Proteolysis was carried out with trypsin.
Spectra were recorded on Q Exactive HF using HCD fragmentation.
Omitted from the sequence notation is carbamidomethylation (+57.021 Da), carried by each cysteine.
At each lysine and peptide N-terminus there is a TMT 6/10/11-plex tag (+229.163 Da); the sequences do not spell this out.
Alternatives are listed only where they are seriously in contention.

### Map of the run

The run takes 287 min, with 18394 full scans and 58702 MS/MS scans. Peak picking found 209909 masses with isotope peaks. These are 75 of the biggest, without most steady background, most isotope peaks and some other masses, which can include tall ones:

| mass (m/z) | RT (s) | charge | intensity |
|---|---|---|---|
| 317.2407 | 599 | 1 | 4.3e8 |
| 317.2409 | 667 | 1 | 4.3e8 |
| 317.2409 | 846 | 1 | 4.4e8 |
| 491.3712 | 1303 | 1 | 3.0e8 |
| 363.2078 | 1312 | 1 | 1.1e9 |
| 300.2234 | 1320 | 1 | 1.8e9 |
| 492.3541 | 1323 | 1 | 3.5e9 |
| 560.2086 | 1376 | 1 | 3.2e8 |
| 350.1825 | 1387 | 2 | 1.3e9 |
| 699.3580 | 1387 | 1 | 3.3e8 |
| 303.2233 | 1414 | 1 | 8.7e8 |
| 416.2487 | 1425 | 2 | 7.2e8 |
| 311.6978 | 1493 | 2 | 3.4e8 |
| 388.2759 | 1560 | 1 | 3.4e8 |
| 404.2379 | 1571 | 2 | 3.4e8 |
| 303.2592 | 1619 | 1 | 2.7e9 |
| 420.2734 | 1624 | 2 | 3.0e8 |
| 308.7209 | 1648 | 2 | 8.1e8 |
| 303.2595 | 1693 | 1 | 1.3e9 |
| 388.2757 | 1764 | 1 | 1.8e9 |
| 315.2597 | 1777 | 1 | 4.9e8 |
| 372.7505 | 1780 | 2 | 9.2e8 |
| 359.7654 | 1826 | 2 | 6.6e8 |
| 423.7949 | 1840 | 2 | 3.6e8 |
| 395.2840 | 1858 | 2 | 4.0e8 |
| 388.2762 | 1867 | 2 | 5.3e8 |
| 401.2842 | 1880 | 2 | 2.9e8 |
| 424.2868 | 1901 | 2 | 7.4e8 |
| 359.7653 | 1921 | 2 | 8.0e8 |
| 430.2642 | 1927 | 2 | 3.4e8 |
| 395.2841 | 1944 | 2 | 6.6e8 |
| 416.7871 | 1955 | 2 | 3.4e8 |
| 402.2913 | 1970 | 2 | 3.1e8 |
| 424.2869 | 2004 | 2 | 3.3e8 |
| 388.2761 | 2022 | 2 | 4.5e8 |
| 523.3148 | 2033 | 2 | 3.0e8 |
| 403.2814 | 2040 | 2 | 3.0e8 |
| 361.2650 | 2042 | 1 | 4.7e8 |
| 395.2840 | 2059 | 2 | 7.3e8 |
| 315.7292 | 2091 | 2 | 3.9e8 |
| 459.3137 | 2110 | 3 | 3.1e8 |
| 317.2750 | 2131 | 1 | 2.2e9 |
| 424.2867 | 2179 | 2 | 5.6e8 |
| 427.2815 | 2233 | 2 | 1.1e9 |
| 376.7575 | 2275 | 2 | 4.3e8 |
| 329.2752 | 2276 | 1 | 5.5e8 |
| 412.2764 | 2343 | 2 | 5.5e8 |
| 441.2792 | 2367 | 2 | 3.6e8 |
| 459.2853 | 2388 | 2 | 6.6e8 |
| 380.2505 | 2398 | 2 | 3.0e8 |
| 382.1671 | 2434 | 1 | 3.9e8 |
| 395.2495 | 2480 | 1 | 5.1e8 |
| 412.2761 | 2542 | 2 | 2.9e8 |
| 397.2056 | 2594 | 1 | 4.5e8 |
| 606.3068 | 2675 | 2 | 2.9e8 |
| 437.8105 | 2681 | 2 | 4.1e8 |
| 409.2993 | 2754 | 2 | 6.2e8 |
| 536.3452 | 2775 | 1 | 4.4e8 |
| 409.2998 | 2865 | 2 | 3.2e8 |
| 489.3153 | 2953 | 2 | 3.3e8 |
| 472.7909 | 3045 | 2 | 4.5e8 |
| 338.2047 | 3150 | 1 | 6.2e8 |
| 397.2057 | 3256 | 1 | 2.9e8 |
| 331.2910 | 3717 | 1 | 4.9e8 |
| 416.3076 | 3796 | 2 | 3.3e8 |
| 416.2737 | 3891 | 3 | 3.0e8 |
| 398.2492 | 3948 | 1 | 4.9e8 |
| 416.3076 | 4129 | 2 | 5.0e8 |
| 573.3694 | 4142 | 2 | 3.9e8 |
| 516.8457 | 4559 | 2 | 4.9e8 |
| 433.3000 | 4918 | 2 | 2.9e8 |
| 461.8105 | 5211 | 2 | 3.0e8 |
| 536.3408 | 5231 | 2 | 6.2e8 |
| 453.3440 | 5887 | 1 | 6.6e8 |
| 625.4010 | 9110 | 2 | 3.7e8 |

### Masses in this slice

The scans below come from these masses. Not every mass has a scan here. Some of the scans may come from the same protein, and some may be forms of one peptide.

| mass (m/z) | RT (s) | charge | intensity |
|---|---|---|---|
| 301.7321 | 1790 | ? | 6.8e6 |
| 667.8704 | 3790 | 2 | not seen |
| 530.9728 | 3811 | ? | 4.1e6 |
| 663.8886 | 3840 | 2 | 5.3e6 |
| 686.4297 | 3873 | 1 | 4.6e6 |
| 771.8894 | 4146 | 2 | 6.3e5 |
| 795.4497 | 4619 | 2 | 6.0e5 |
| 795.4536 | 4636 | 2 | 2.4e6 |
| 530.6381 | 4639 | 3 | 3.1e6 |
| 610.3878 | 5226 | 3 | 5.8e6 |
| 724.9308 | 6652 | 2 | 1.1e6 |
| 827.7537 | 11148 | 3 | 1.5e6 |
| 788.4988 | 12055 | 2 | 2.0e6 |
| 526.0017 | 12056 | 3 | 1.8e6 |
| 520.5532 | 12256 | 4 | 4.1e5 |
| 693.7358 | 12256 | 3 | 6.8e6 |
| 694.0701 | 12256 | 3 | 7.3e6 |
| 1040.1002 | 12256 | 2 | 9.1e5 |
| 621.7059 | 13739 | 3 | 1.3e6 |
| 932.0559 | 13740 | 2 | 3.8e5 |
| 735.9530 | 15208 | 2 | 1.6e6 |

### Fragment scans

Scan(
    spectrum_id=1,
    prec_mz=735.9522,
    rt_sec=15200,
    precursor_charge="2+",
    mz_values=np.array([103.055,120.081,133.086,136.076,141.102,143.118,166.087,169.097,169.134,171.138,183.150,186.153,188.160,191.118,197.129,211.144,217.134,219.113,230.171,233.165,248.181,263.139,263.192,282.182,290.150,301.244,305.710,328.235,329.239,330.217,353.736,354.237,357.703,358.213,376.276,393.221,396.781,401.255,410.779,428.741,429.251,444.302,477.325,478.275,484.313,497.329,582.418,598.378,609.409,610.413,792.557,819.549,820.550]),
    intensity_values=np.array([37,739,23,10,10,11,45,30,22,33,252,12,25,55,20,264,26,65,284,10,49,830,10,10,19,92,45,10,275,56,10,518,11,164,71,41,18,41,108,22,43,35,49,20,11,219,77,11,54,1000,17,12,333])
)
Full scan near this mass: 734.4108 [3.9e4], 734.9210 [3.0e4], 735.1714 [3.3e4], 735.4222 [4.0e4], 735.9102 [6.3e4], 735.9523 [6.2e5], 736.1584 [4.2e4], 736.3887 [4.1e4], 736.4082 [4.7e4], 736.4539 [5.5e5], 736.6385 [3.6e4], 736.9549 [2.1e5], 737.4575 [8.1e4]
Peak identities: b4 = 610.413, y2 = 263.139, immonium F = 120.081, b6 = 820.550, intact tag = 230.171, b1 = 329.239, internal IP = 211.144, internal IP-CO = 183.150, b3 = 497.329, internal PLF = 358.213, a1 = 301.244, a4 = 582.418, internal FA = 219.113, internal FA-CO = 191.118, y1 = 166.087, internal PLFA = 429.251, internal PA = 169.097, internal VP-CO = 169.134, internal VP = 197.129, internal FAA = 290.150, a6 = 792.557, internal PAI = 282.182, internal PA-CO = 141.102
Top candidate: VPAIPLFAAVPF
Assignment confidence: very strong

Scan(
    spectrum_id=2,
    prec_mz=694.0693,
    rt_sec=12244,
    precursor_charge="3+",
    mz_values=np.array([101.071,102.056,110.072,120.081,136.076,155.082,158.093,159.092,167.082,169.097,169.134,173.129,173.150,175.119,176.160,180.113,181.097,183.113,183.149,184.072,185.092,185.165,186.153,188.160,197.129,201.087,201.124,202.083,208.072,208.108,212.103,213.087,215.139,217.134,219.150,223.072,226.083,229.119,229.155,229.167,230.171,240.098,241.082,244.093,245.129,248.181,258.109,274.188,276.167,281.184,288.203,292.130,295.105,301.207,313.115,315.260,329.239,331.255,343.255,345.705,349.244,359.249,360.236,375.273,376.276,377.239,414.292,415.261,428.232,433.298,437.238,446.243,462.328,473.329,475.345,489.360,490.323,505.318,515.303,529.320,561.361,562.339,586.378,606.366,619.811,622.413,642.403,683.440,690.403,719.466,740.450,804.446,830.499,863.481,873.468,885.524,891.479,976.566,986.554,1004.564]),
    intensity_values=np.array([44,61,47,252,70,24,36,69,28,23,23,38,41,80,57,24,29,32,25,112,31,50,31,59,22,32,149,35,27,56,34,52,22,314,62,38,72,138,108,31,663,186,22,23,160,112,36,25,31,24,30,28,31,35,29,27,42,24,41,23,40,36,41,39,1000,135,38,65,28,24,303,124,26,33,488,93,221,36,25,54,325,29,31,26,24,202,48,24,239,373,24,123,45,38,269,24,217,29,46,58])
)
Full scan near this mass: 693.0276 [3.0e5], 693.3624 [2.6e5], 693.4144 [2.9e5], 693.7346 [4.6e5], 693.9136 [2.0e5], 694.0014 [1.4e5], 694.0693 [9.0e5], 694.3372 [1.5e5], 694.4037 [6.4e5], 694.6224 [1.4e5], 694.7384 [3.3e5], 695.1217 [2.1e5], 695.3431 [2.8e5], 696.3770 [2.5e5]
Peak identities: y1 = 376.276, intact tag = 230.171, y2 = 475.345, y4 = 719.466, b3 = 561.361, internal PF-CO = 217.134, b6-H2O = 873.468, immonium F = 120.081, b4 = 690.403, b2 = 490.323, b6 = 891.479, y3 = 622.413, internal EQ-H2O = 240.098, internal PF = 245.129, internal SL = 201.124, internal VE = 229.119, b1 = 377.239, b5 = 804.446, internal NS-H2O = 184.072, internal EN-H2O = 226.083, immonium E = 102.056, b7 = 1004.564, y7-H2O²⁺ = 529.320, b7-H2O = 986.554, y5-NH3 = 830.499, immonium Q = 101.071, y4²⁺ = 360.236, a1 = 349.244, internal SL-CO = 173.129, a6 = 863.481, y1-NH3 = 359.249, internal EQ = 258.109, internal NS = 202.083, internal AE = 201.087, internal SL-H2O = 183.113, y6 = 976.566, a2 = 462.328, internal EN = 244.093
Top candidate: FLAENSLVEQPFVK isolated at M+1
Assignment confidence: very strong

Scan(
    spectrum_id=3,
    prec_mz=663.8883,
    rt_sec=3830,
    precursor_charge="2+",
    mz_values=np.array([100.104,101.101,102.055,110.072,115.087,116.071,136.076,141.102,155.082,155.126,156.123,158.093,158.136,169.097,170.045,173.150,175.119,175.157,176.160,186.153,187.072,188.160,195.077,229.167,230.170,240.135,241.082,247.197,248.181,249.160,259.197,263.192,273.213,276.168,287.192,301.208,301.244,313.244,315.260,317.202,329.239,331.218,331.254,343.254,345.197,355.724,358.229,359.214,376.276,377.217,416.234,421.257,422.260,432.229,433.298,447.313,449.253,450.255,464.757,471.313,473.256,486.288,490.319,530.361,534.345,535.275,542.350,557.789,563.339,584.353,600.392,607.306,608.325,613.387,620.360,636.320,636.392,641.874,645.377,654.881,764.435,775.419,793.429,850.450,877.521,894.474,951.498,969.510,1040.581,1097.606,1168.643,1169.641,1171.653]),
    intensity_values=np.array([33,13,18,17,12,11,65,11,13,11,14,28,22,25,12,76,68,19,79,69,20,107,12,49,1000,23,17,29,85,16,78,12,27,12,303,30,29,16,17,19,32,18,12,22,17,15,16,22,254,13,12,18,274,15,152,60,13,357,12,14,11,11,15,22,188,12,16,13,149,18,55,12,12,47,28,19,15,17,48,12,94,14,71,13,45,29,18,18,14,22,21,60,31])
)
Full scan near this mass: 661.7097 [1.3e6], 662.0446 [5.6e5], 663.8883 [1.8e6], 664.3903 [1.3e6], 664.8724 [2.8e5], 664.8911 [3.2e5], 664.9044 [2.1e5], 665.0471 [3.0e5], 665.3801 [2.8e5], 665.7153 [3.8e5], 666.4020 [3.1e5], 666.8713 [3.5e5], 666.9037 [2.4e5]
Peak identities: intact tag = 230.170, b2 = 450.255, b1 = 287.192, a2 = 422.260, y1 = 376.276, y3 = 534.345, y2 = 433.298, b3 = 563.339, y5 = 764.435, a1 = 259.197, b5 = 793.429, immonium Y = 136.076, y4-H2O = 645.377, y6 = 877.521, b6 = 894.474, b7 = 951.498, immonium E = 102.055, b5-H2O = 775.419, y7 = 1040.581, precursor-H2O²⁺ = 654.881
Top candidate: GYITETGK
Assignment confidence: very strong

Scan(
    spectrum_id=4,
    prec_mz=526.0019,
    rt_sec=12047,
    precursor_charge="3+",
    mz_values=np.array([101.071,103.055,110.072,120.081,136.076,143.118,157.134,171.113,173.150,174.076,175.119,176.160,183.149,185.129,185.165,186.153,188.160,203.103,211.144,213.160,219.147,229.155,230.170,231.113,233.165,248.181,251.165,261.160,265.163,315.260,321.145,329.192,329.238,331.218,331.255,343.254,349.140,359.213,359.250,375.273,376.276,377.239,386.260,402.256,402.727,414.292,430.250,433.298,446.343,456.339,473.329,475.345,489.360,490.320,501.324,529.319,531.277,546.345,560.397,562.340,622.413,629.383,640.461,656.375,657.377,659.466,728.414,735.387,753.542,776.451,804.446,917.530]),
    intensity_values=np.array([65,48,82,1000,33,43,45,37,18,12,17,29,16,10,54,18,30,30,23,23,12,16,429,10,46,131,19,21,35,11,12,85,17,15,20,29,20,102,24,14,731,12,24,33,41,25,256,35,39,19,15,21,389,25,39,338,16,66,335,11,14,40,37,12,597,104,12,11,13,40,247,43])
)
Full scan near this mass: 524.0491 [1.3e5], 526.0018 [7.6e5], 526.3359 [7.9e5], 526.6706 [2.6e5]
Peak identities: immonium F = 120.081, y1 = 376.276, b4 = 657.377, intact tag = 230.170, y2 = 489.360, b3 = 529.319, y3 = 560.397, b2 = 430.250, b5 = 804.446, y4 = 659.466, b1 = 359.213, immonium Q = 101.071, internal LV-CO = 185.165, internal FL-CO = 233.165, internal AI-CO = 157.134, b6 = 917.530, internal AV-CO = 143.118, a5 = 776.451, a4 = 629.383, a3 = 501.324, internal AV = 171.113, a2 = 402.256, y1-NH3 = 359.250, internal LV = 213.160, internal FL = 261.160, a1 = 331.218, internal AI = 185.129
Top candidate: EAVQFLVAIK
Assignment confidence: very strong

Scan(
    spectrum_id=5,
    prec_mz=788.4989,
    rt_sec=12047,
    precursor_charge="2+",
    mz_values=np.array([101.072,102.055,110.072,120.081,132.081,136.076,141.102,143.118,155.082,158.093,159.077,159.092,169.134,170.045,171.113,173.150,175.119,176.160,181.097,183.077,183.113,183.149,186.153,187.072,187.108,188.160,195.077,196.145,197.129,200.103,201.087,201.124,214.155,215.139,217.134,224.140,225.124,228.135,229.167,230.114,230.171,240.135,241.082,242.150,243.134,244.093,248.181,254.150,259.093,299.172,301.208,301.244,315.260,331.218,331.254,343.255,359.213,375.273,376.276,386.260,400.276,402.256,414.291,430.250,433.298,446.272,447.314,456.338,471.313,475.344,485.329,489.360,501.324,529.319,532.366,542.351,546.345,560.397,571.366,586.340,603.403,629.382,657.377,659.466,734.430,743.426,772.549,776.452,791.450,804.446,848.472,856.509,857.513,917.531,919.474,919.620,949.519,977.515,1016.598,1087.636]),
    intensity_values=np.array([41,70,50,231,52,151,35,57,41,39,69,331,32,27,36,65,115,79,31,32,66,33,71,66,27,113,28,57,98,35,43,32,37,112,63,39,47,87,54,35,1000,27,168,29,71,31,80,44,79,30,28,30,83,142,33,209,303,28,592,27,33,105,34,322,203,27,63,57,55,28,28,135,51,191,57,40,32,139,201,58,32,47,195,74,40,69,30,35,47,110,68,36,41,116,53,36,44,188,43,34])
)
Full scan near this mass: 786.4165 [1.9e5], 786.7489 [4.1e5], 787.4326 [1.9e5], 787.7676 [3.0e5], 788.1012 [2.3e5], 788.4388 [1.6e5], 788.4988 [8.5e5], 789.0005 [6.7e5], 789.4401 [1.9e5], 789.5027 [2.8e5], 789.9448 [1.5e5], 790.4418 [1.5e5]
The same neutral mass as scan 4, in a different charge state and at about the same time. The peaks in common include scan 4's b3, b4, b5, b6, y1, y2, y3 and y4.
Peak identities: intact tag = 230.171, y1 = 376.276, b2 = 430.250, b1 = 359.213, immonium F = 120.081, b4 = 657.377, b3 = 529.319, a1 = 331.218, y3 = 560.397, y2 = 489.360, b6 = 917.531, b5 = 804.446, a2 = 402.256, y4 = 659.466, immonium E = 102.055, a3 = 501.324, a4 = 629.382, b7 = 1016.598, immonium Q = 101.072, y6 = 919.620, a5 = 776.452, b8 = 1087.636, internal AVQ = 299.172, y5 = 772.549
Top candidate: EAVQFLVAIK
Assignment confidence: very strong

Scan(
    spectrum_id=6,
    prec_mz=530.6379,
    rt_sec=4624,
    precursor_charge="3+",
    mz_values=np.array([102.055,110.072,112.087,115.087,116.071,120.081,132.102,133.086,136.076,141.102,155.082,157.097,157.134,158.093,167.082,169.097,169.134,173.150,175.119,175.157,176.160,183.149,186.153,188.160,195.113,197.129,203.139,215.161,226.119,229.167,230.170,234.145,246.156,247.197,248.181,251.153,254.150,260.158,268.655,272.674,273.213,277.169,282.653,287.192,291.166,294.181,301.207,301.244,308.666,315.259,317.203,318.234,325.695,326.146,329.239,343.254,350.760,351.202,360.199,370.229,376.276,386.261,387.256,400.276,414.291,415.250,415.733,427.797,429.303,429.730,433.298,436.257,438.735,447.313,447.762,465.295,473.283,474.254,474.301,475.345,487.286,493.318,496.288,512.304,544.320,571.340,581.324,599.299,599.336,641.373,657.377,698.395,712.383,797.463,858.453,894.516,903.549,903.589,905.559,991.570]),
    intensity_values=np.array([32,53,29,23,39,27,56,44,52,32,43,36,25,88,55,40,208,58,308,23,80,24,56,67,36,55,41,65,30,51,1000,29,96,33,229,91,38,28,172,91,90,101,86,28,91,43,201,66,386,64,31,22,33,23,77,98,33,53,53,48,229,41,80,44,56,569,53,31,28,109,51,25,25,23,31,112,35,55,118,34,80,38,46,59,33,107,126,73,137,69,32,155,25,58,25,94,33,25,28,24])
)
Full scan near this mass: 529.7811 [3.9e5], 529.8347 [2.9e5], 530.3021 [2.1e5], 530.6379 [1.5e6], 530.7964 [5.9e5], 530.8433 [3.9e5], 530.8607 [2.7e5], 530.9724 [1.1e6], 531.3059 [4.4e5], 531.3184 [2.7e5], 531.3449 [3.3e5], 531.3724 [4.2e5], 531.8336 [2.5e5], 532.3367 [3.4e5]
Peak identities: intact tag = 230.170, b2 = 415.250, y1 = 175.119, b1 = 301.207, y7 = 698.395, b4 = 599.336, b4-H2O = 581.324, a4 = 571.340, y9 = 894.516, a1 = 273.213, y1-NH3 = 158.093, a2 = 387.256, y6 = 641.373, b3 = 512.304, y8 = 797.463, y3 = 360.199, internal PPVG = 351.202, y10²⁺ = 496.288, internal PPV = 294.181, internal PVG = 254.150, y4 = 473.283, y5 = 544.320, y9²⁺ = 447.762, internal GPA = 226.119, immonium R-NH3 = 112.087, y10 = 991.570
Top candidate: ANPSPPVGPALGQR
Assignment confidence: very strong

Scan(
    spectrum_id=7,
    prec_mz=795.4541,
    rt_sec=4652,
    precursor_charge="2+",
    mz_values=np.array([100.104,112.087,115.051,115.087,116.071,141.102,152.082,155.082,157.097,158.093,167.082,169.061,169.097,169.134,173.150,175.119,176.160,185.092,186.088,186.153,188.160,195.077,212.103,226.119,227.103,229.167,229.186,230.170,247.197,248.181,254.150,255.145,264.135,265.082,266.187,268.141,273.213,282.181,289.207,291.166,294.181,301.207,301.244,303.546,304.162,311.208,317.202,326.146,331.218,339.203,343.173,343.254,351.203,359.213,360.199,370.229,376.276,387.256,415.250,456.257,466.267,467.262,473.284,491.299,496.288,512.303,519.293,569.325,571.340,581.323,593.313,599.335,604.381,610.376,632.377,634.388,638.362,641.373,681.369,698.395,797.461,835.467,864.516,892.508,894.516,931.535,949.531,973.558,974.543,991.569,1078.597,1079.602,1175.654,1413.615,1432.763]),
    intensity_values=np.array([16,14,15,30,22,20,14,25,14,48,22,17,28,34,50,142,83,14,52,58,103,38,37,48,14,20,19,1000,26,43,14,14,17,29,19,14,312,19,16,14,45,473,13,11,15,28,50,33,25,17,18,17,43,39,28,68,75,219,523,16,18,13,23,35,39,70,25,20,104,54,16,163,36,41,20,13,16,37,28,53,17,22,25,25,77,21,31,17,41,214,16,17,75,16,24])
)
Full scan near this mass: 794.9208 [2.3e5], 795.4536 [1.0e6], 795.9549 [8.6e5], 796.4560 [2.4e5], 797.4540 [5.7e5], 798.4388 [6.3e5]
Same neutral mass as scan 6, at another charge and at about the same time. The peaks in common include scan 6's y3, y4, y6, y7, y8, y9, y10 and y10²⁺.
Peak identities: intact tag = 230.170, b2 = 415.250, b1 = 301.207, a1 = 273.213, a2 = 387.256, y10 = 991.569, b4 = 599.335, y1 = 175.119, a4 = 571.340, y9 = 894.516, y12 = 1175.654, b3 = 512.303, b4-H2O = 581.323, y7 = 698.395, internal GQ = 186.088, internal GPA = 226.119, y1-NH3 = 158.093, internal PPV = 294.181, internal PPVG = 351.203, y10-NH3 = 974.543, y10²⁺ = 496.288, y6 = 641.373, internal NP = 212.103, b8 = 949.531, y3 = 360.199, y7-NH3 = 681.369, internal PA = 169.097, b7 = 892.508, internal PPVGPA = 519.293, internal GP = 155.082, a7 = 864.516, y4 = 473.284, internal PS-H2O = 167.082, internal PA-CO = 141.102, internal PAL = 282.181, y3-NH3 = 343.173, internal GPAL = 339.203, y11 iso1 = 1079.602, y8 = 797.461, y4-NH3 = 456.257, y11 = 1078.597, internal VG = 157.097, internal PS = 185.092, internal PVG = 254.150, immonium R-NH3 = 112.087, internal PALGQ = 467.262
Top candidate: ANPSPPVGPALGQR
Assignment confidence: very strong

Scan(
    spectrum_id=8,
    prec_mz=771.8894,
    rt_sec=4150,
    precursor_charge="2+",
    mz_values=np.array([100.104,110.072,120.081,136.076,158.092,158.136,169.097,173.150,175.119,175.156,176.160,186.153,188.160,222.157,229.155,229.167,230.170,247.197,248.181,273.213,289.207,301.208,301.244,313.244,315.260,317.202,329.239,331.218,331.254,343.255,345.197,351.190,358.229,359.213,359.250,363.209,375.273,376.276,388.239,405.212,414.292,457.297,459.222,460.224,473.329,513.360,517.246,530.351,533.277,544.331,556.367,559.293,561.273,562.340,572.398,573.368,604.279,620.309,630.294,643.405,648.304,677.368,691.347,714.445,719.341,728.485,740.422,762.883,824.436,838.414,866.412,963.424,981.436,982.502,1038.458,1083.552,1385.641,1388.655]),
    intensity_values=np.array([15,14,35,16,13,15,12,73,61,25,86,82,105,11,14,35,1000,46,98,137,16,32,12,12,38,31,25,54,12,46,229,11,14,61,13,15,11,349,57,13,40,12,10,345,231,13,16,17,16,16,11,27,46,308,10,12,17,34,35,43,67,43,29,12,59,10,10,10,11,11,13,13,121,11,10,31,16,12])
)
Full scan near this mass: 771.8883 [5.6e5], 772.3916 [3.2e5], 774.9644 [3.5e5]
Peak identities: intact tag = 230.170, y1 = 376.276, b2 = 460.224, y3 = 562.340, b1 = 345.197, b7 = 981.436, b4 = 648.304, b5 = 719.341, b3 = 561.273, y4 = 677.368, b4-H2O = 630.294, immonium F = 120.081, a4 = 620.309, y8 = 1083.552, a1 = 317.202, a5 = 691.347, y3-H2O = 544.331, a3 = 533.277, b6 = 866.412, b7-H2O = 963.424, y1-NH3 = 359.250, a6 = 838.414, y7 = 982.502, y5 = 824.436, precursor-H2O²⁺ = 762.883, b8 = 1038.458
Top candidate: DDTSAFDGEK
Assignment confidence: very strong

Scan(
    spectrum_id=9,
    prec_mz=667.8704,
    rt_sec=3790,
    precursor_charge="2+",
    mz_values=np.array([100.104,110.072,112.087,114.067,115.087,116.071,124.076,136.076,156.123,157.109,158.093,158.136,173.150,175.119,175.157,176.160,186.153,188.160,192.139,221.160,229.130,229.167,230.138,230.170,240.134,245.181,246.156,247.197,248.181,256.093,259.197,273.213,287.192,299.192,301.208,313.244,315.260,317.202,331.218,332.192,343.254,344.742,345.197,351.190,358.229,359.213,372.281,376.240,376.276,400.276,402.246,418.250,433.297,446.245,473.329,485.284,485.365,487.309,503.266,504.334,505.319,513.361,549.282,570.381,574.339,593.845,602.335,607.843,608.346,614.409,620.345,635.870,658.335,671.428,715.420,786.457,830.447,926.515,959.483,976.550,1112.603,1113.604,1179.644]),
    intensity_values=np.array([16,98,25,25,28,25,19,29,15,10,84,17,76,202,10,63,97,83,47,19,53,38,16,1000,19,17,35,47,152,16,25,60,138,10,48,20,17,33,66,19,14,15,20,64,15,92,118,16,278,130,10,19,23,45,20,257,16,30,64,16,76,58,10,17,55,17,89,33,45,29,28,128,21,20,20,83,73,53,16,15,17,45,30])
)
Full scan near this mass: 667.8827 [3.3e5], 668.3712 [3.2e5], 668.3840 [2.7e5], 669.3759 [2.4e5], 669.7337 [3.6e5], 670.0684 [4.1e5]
Peak identities: intact tag = 230.170, y5-CH4SO = 485.284, y1 = 175.119, b1 = 287.192, b2 = 400.276, precursor-CH4SO²⁺ = 635.870, a2 = 372.281, y1-NH3 = 158.093, b6 = 786.457, b3 = 513.361, y2-NH3 = 229.130, b8-CH4SO = 926.515, y2 = 246.156, b4 = 614.409, immonium R-NH3 = 112.087, a1 = 259.197, b5 = 671.428, a3 = 485.365, y1-H2O = 157.109, y5 = 549.282, y4 = 402.246
Top candidate: GIITGDM(+15.99)GVAR
Assignment confidence: very strong

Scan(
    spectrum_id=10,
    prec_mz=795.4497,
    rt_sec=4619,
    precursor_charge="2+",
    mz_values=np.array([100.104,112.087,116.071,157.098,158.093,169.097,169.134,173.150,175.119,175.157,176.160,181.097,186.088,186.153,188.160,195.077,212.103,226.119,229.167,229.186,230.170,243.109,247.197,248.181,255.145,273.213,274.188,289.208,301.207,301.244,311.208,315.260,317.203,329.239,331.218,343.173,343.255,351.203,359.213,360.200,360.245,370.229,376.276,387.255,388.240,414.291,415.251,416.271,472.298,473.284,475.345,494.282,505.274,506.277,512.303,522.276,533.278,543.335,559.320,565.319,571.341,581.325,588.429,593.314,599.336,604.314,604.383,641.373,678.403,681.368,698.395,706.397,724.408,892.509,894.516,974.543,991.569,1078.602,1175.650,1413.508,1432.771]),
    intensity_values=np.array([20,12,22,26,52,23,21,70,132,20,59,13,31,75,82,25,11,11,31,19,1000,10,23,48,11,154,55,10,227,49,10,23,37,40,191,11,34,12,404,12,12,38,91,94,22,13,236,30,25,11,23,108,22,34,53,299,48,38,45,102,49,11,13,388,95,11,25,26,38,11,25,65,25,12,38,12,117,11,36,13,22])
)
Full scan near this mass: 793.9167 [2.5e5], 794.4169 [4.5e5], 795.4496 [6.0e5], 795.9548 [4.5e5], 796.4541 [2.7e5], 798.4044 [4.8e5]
The same neutral mass as scan 6, in a different charge state and at about the same time. Shared peaks include scan 6's b4, y1, y3, y4, y6, y7, y9 and y10.
Peak identities: intact tag = 230.170, b2 = 415.251, b1 = 301.207, a1 = 273.213, y1 = 175.119, y10 = 991.569, b4 = 599.336, a2 = 387.255, b3 = 512.303, y1-NH3 = 158.093, a4 = 571.341, y9 = 894.516, y12 = 1175.650, y6 = 641.373, y7 = 698.395, y3 = 360.200, immonium R-NH3 = 112.087, internal PPVG = 351.203, b7 = 892.509, y10-NH3 = 974.543, y11 = 1078.602, y3-NH3 = 343.173, y7-NH3 = 681.368, y4 = 473.284, b4-H2O = 581.325, internal GPA = 226.119
Top candidate: ANPSPPVGPALGQR
Assignment confidence: very strong

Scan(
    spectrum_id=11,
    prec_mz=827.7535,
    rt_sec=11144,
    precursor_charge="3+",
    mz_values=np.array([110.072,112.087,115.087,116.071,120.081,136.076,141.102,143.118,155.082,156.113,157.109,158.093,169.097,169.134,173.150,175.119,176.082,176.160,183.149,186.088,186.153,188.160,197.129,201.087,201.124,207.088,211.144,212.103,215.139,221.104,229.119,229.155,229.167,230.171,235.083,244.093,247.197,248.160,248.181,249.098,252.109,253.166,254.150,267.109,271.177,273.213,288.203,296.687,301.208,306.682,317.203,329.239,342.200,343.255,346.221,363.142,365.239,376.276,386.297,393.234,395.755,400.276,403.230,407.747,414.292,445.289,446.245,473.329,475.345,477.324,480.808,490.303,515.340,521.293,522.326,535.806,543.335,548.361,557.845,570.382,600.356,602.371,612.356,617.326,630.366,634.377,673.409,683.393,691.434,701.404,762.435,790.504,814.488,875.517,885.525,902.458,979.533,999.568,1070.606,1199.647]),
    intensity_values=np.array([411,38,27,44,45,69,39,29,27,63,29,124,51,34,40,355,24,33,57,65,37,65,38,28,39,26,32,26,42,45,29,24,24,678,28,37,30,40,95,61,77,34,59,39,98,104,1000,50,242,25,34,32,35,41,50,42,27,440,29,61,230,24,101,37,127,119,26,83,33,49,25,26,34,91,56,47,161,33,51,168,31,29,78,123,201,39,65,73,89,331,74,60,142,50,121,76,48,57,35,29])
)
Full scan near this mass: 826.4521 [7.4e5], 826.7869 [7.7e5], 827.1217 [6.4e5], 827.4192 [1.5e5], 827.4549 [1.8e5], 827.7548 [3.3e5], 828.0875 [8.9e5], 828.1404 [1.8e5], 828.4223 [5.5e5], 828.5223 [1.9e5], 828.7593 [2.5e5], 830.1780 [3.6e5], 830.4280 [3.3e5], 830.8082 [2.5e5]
Peak identities: y2 = 288.203, intact tag = 230.171, immonium H = 110.072, y1 = 175.119, b5 = 701.404, b1 = 301.208, b4 = 630.366, b3 = 543.335, b6 = 814.488, b2 = 414.292, y1-NH3 = 158.093, y5 = 617.326, b7 = 885.525, a1 = 273.213, y3 = 403.230, y2-NH3 = 271.177, b4-H2O = 612.356, internal HN = 252.109, y8 = 902.458, b5-H2O = 683.393, internal AN = 186.088, a5 = 673.409, internal EH-H2O = 249.098, b8 = 999.568, internal LD-CO = 201.124, internal EH = 267.109, immonium R-NH3 = 112.087, internal NE = 244.093, b9 = 1070.606, a3 = 515.340, internal LD = 229.119, a4 = 602.371, a2 = 386.297, y1-H2O = 157.109, b10 = 1199.647, internal AE = 201.087
Top candidate: ALESAIANAEHNEGLDVDDLR
Assignment confidence: very strong

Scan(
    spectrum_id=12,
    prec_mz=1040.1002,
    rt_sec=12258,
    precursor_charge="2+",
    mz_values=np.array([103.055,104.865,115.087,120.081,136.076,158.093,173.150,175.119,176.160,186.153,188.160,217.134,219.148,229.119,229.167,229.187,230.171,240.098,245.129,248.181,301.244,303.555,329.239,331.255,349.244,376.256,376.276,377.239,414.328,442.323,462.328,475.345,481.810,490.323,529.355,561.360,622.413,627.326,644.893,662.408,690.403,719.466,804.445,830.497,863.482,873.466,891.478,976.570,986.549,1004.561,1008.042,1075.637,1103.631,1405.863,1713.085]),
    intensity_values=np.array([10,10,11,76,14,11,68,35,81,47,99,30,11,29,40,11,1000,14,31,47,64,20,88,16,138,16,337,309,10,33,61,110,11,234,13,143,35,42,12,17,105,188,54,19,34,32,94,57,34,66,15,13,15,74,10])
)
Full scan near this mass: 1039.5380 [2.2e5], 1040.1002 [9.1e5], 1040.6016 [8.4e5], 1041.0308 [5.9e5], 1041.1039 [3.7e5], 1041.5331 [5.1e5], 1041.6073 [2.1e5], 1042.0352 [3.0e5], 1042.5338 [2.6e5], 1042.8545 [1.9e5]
Peak identities: intact tag = 230.171, y1 = 376.276, b1 = 377.239, b2 = 490.323, y4 = 719.466, b3 = 561.360, a1 = 349.244, y2 = 475.345, b4 = 690.403, b6 = 891.478, immonium F = 120.081, b7 = 1004.561, a2 = 462.328, y6 = 976.570, b5 = 804.445, y3 = 622.413, b7-H2O = 986.549, a6 = 863.482, b6-H2O = 873.466, internal PF = 245.129, internal PF-CO = 217.134, internal VE = 229.119, y5-NH3 = 830.497, a4 = 662.408, b8 = 1103.631, y7 = 1075.637
Top candidate: FLAENSLVEQPFVK
Assignment confidence: very strong

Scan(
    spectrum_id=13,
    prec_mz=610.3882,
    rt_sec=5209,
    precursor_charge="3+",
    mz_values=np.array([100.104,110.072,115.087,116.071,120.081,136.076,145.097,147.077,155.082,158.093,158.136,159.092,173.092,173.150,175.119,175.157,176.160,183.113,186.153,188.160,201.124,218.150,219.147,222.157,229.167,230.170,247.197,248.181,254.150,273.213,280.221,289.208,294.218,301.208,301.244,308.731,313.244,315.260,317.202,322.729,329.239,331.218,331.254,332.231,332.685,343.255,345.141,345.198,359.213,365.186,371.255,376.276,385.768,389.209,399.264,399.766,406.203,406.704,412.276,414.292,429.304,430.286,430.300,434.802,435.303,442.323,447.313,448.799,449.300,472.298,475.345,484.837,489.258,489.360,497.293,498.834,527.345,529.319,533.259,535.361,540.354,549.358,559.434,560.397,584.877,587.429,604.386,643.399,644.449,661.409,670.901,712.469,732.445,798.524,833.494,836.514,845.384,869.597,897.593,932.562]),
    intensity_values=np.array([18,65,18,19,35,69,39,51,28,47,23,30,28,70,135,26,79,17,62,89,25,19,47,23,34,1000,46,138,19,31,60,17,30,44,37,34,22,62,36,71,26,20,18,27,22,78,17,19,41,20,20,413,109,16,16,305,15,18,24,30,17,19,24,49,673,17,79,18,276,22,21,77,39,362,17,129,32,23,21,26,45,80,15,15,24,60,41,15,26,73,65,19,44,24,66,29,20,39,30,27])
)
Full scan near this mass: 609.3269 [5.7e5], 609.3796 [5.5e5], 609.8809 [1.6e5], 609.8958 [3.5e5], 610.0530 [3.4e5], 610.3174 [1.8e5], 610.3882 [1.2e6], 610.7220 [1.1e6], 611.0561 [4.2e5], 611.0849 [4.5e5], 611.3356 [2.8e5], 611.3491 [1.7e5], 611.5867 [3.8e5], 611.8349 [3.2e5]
Peak identities: intact tag = 230.170, y1 = 376.276, y2 = 489.360, b4²⁺ = 399.766, b5²⁺ = 449.300, b6²⁺ = 498.834, b7²⁺ = 549.358, y4 = 661.409, b2²⁺ = 322.729, y6 = 833.494, b10²⁺ = 670.901, b1 = 587.429, b7-H2O²⁺ = 540.354, y5 = 732.445, y3 = 604.386, a5 = 869.597, b1²⁺ = 294.218, b5 = 897.593, y7 = 932.562, b2 = 644.449, b4 = 798.524, b8²⁺ = 584.877, b3²⁺ = 371.255, internal PGV = 254.150, internal TAGD = 345.141, a1 = 559.434, y4-H2O = 643.399
Top candidate: KGPGVVTAGDIK
Assignment confidence: very strong

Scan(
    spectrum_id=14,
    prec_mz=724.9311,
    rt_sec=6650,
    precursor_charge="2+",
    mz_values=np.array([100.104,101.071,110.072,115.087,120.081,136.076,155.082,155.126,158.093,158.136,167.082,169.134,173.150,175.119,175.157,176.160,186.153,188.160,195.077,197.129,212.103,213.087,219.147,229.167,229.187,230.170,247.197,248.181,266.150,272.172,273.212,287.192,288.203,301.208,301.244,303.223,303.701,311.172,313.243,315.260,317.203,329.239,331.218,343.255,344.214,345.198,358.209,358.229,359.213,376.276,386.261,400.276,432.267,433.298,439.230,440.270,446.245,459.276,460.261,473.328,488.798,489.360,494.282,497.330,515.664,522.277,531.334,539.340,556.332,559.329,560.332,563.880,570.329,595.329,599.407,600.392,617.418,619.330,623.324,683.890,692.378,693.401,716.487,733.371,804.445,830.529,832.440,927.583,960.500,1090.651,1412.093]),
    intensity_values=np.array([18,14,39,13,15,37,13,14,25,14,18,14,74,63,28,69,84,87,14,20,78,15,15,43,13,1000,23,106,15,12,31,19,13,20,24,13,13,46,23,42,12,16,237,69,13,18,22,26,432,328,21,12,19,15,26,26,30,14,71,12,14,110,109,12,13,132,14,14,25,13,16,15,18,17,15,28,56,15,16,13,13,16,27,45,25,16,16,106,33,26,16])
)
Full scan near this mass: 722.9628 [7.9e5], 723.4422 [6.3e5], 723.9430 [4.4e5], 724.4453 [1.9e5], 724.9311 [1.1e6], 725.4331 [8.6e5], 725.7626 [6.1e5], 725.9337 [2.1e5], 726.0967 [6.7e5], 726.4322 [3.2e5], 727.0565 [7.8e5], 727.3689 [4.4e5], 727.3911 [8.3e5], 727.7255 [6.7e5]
Peak identities: intact tag = 230.170, b1 = 359.213, y1 = 376.276, a1 = 331.218, b2 = 522.277, y2 = 489.360, a2 = 494.282, y6 = 927.583, y3 = 617.418, internal PNV = 311.172, b4 = 733.371, immonium Y = 136.076, b6 = 960.500, y3-NH3 = 600.392, y4 = 716.487, y7 = 1090.651, internal PNVQ = 439.230, a5 = 804.445, y5 = 830.529, b5 = 832.440, b3 = 619.330, y3-H2O = 599.407, immonium Q = 101.071
Top candidate: EYPNVQIK
Assignment confidence: very strong

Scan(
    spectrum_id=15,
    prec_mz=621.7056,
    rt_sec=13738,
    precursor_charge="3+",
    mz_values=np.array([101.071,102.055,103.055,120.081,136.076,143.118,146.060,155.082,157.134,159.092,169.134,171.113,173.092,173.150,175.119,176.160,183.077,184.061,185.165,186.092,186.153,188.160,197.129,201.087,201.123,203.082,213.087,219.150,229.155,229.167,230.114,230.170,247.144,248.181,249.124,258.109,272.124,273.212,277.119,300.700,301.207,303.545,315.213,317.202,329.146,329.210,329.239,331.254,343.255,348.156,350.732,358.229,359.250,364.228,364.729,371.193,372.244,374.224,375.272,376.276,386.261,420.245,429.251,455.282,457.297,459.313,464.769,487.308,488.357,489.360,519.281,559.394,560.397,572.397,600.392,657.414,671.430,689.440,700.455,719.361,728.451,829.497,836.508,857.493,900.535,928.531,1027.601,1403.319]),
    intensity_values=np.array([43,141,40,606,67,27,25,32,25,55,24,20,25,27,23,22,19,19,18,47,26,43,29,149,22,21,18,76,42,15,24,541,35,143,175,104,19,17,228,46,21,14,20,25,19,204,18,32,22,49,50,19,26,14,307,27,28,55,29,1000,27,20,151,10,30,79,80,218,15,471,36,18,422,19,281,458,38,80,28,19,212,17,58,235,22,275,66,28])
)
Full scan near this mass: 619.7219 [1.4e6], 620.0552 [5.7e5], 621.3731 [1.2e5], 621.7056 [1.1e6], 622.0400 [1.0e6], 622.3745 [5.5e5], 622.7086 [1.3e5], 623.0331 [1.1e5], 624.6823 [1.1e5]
Peak identities: y1 = 376.276, immonium F = 120.081, intact tag = 230.170, y2 = 489.360, b5 = 657.414, y3 = 560.397, b4 = 600.392, b8 = 928.531, b7 = 857.493, internal FE = 277.119, b3 = 487.308, b6 = 728.451, internal FE-CO = 249.124, internal AE = 201.087, immonium E = 102.055, internal GAE = 258.109, y4 = 689.440, a3 = 459.313, internal VF-CO = 219.150, b9 = 1027.601, y5 = 836.508, b2 = 374.224, internal FEA = 348.156, y4-H2O = 671.430, internal VF = 247.144, a6 = 700.455, internal GL-CO = 143.118, internal LGAE = 371.193, y1-NH3 = 359.250, internal AE-CO = 173.092, b1 = 317.202, a8 = 900.535, internal GL = 171.113, internal AE-H2O = 183.077, internal GAEA = 329.146, a4 = 572.397, internal AEA = 272.124, a7 = 829.497
Top candidate: SGLLGAEAVFEALK
Assignment confidence: very strong

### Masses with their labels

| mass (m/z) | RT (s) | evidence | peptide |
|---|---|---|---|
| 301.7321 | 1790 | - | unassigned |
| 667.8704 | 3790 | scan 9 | GIITGDM(+15.99)GVAR |
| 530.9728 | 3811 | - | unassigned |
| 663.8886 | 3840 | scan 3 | GYITETGK |
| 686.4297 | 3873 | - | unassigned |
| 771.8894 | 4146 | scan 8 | DDTSAFDGEK |
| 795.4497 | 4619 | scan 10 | ANPSPPVGPALGQR |
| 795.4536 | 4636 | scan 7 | ANPSPPVGPALGQR |
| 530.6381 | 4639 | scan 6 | ANPSPPVGPALGQR |
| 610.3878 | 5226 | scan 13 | KGPGVVTAGDIK |
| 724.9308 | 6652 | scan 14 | EYPNVQIK |
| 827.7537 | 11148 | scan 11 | ALESAIANAEHNEGLDVDDLR |
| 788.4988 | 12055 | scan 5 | EAVQFLVAIK |
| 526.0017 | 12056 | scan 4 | EAVQFLVAIK |
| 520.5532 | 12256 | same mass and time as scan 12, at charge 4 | FLAENSLVEQPFVK |
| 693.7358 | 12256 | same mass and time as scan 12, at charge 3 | FLAENSLVEQPFVK |
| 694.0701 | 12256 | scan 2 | FLAENSLVEQPFVK isolated at M+1 |
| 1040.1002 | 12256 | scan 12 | FLAENSLVEQPFVK |
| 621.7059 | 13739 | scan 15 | SGLLGAEAVFEALK |
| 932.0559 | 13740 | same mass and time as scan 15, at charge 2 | SGLLGAEAVFEALK |
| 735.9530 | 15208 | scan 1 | VPAIPLFAAVPF |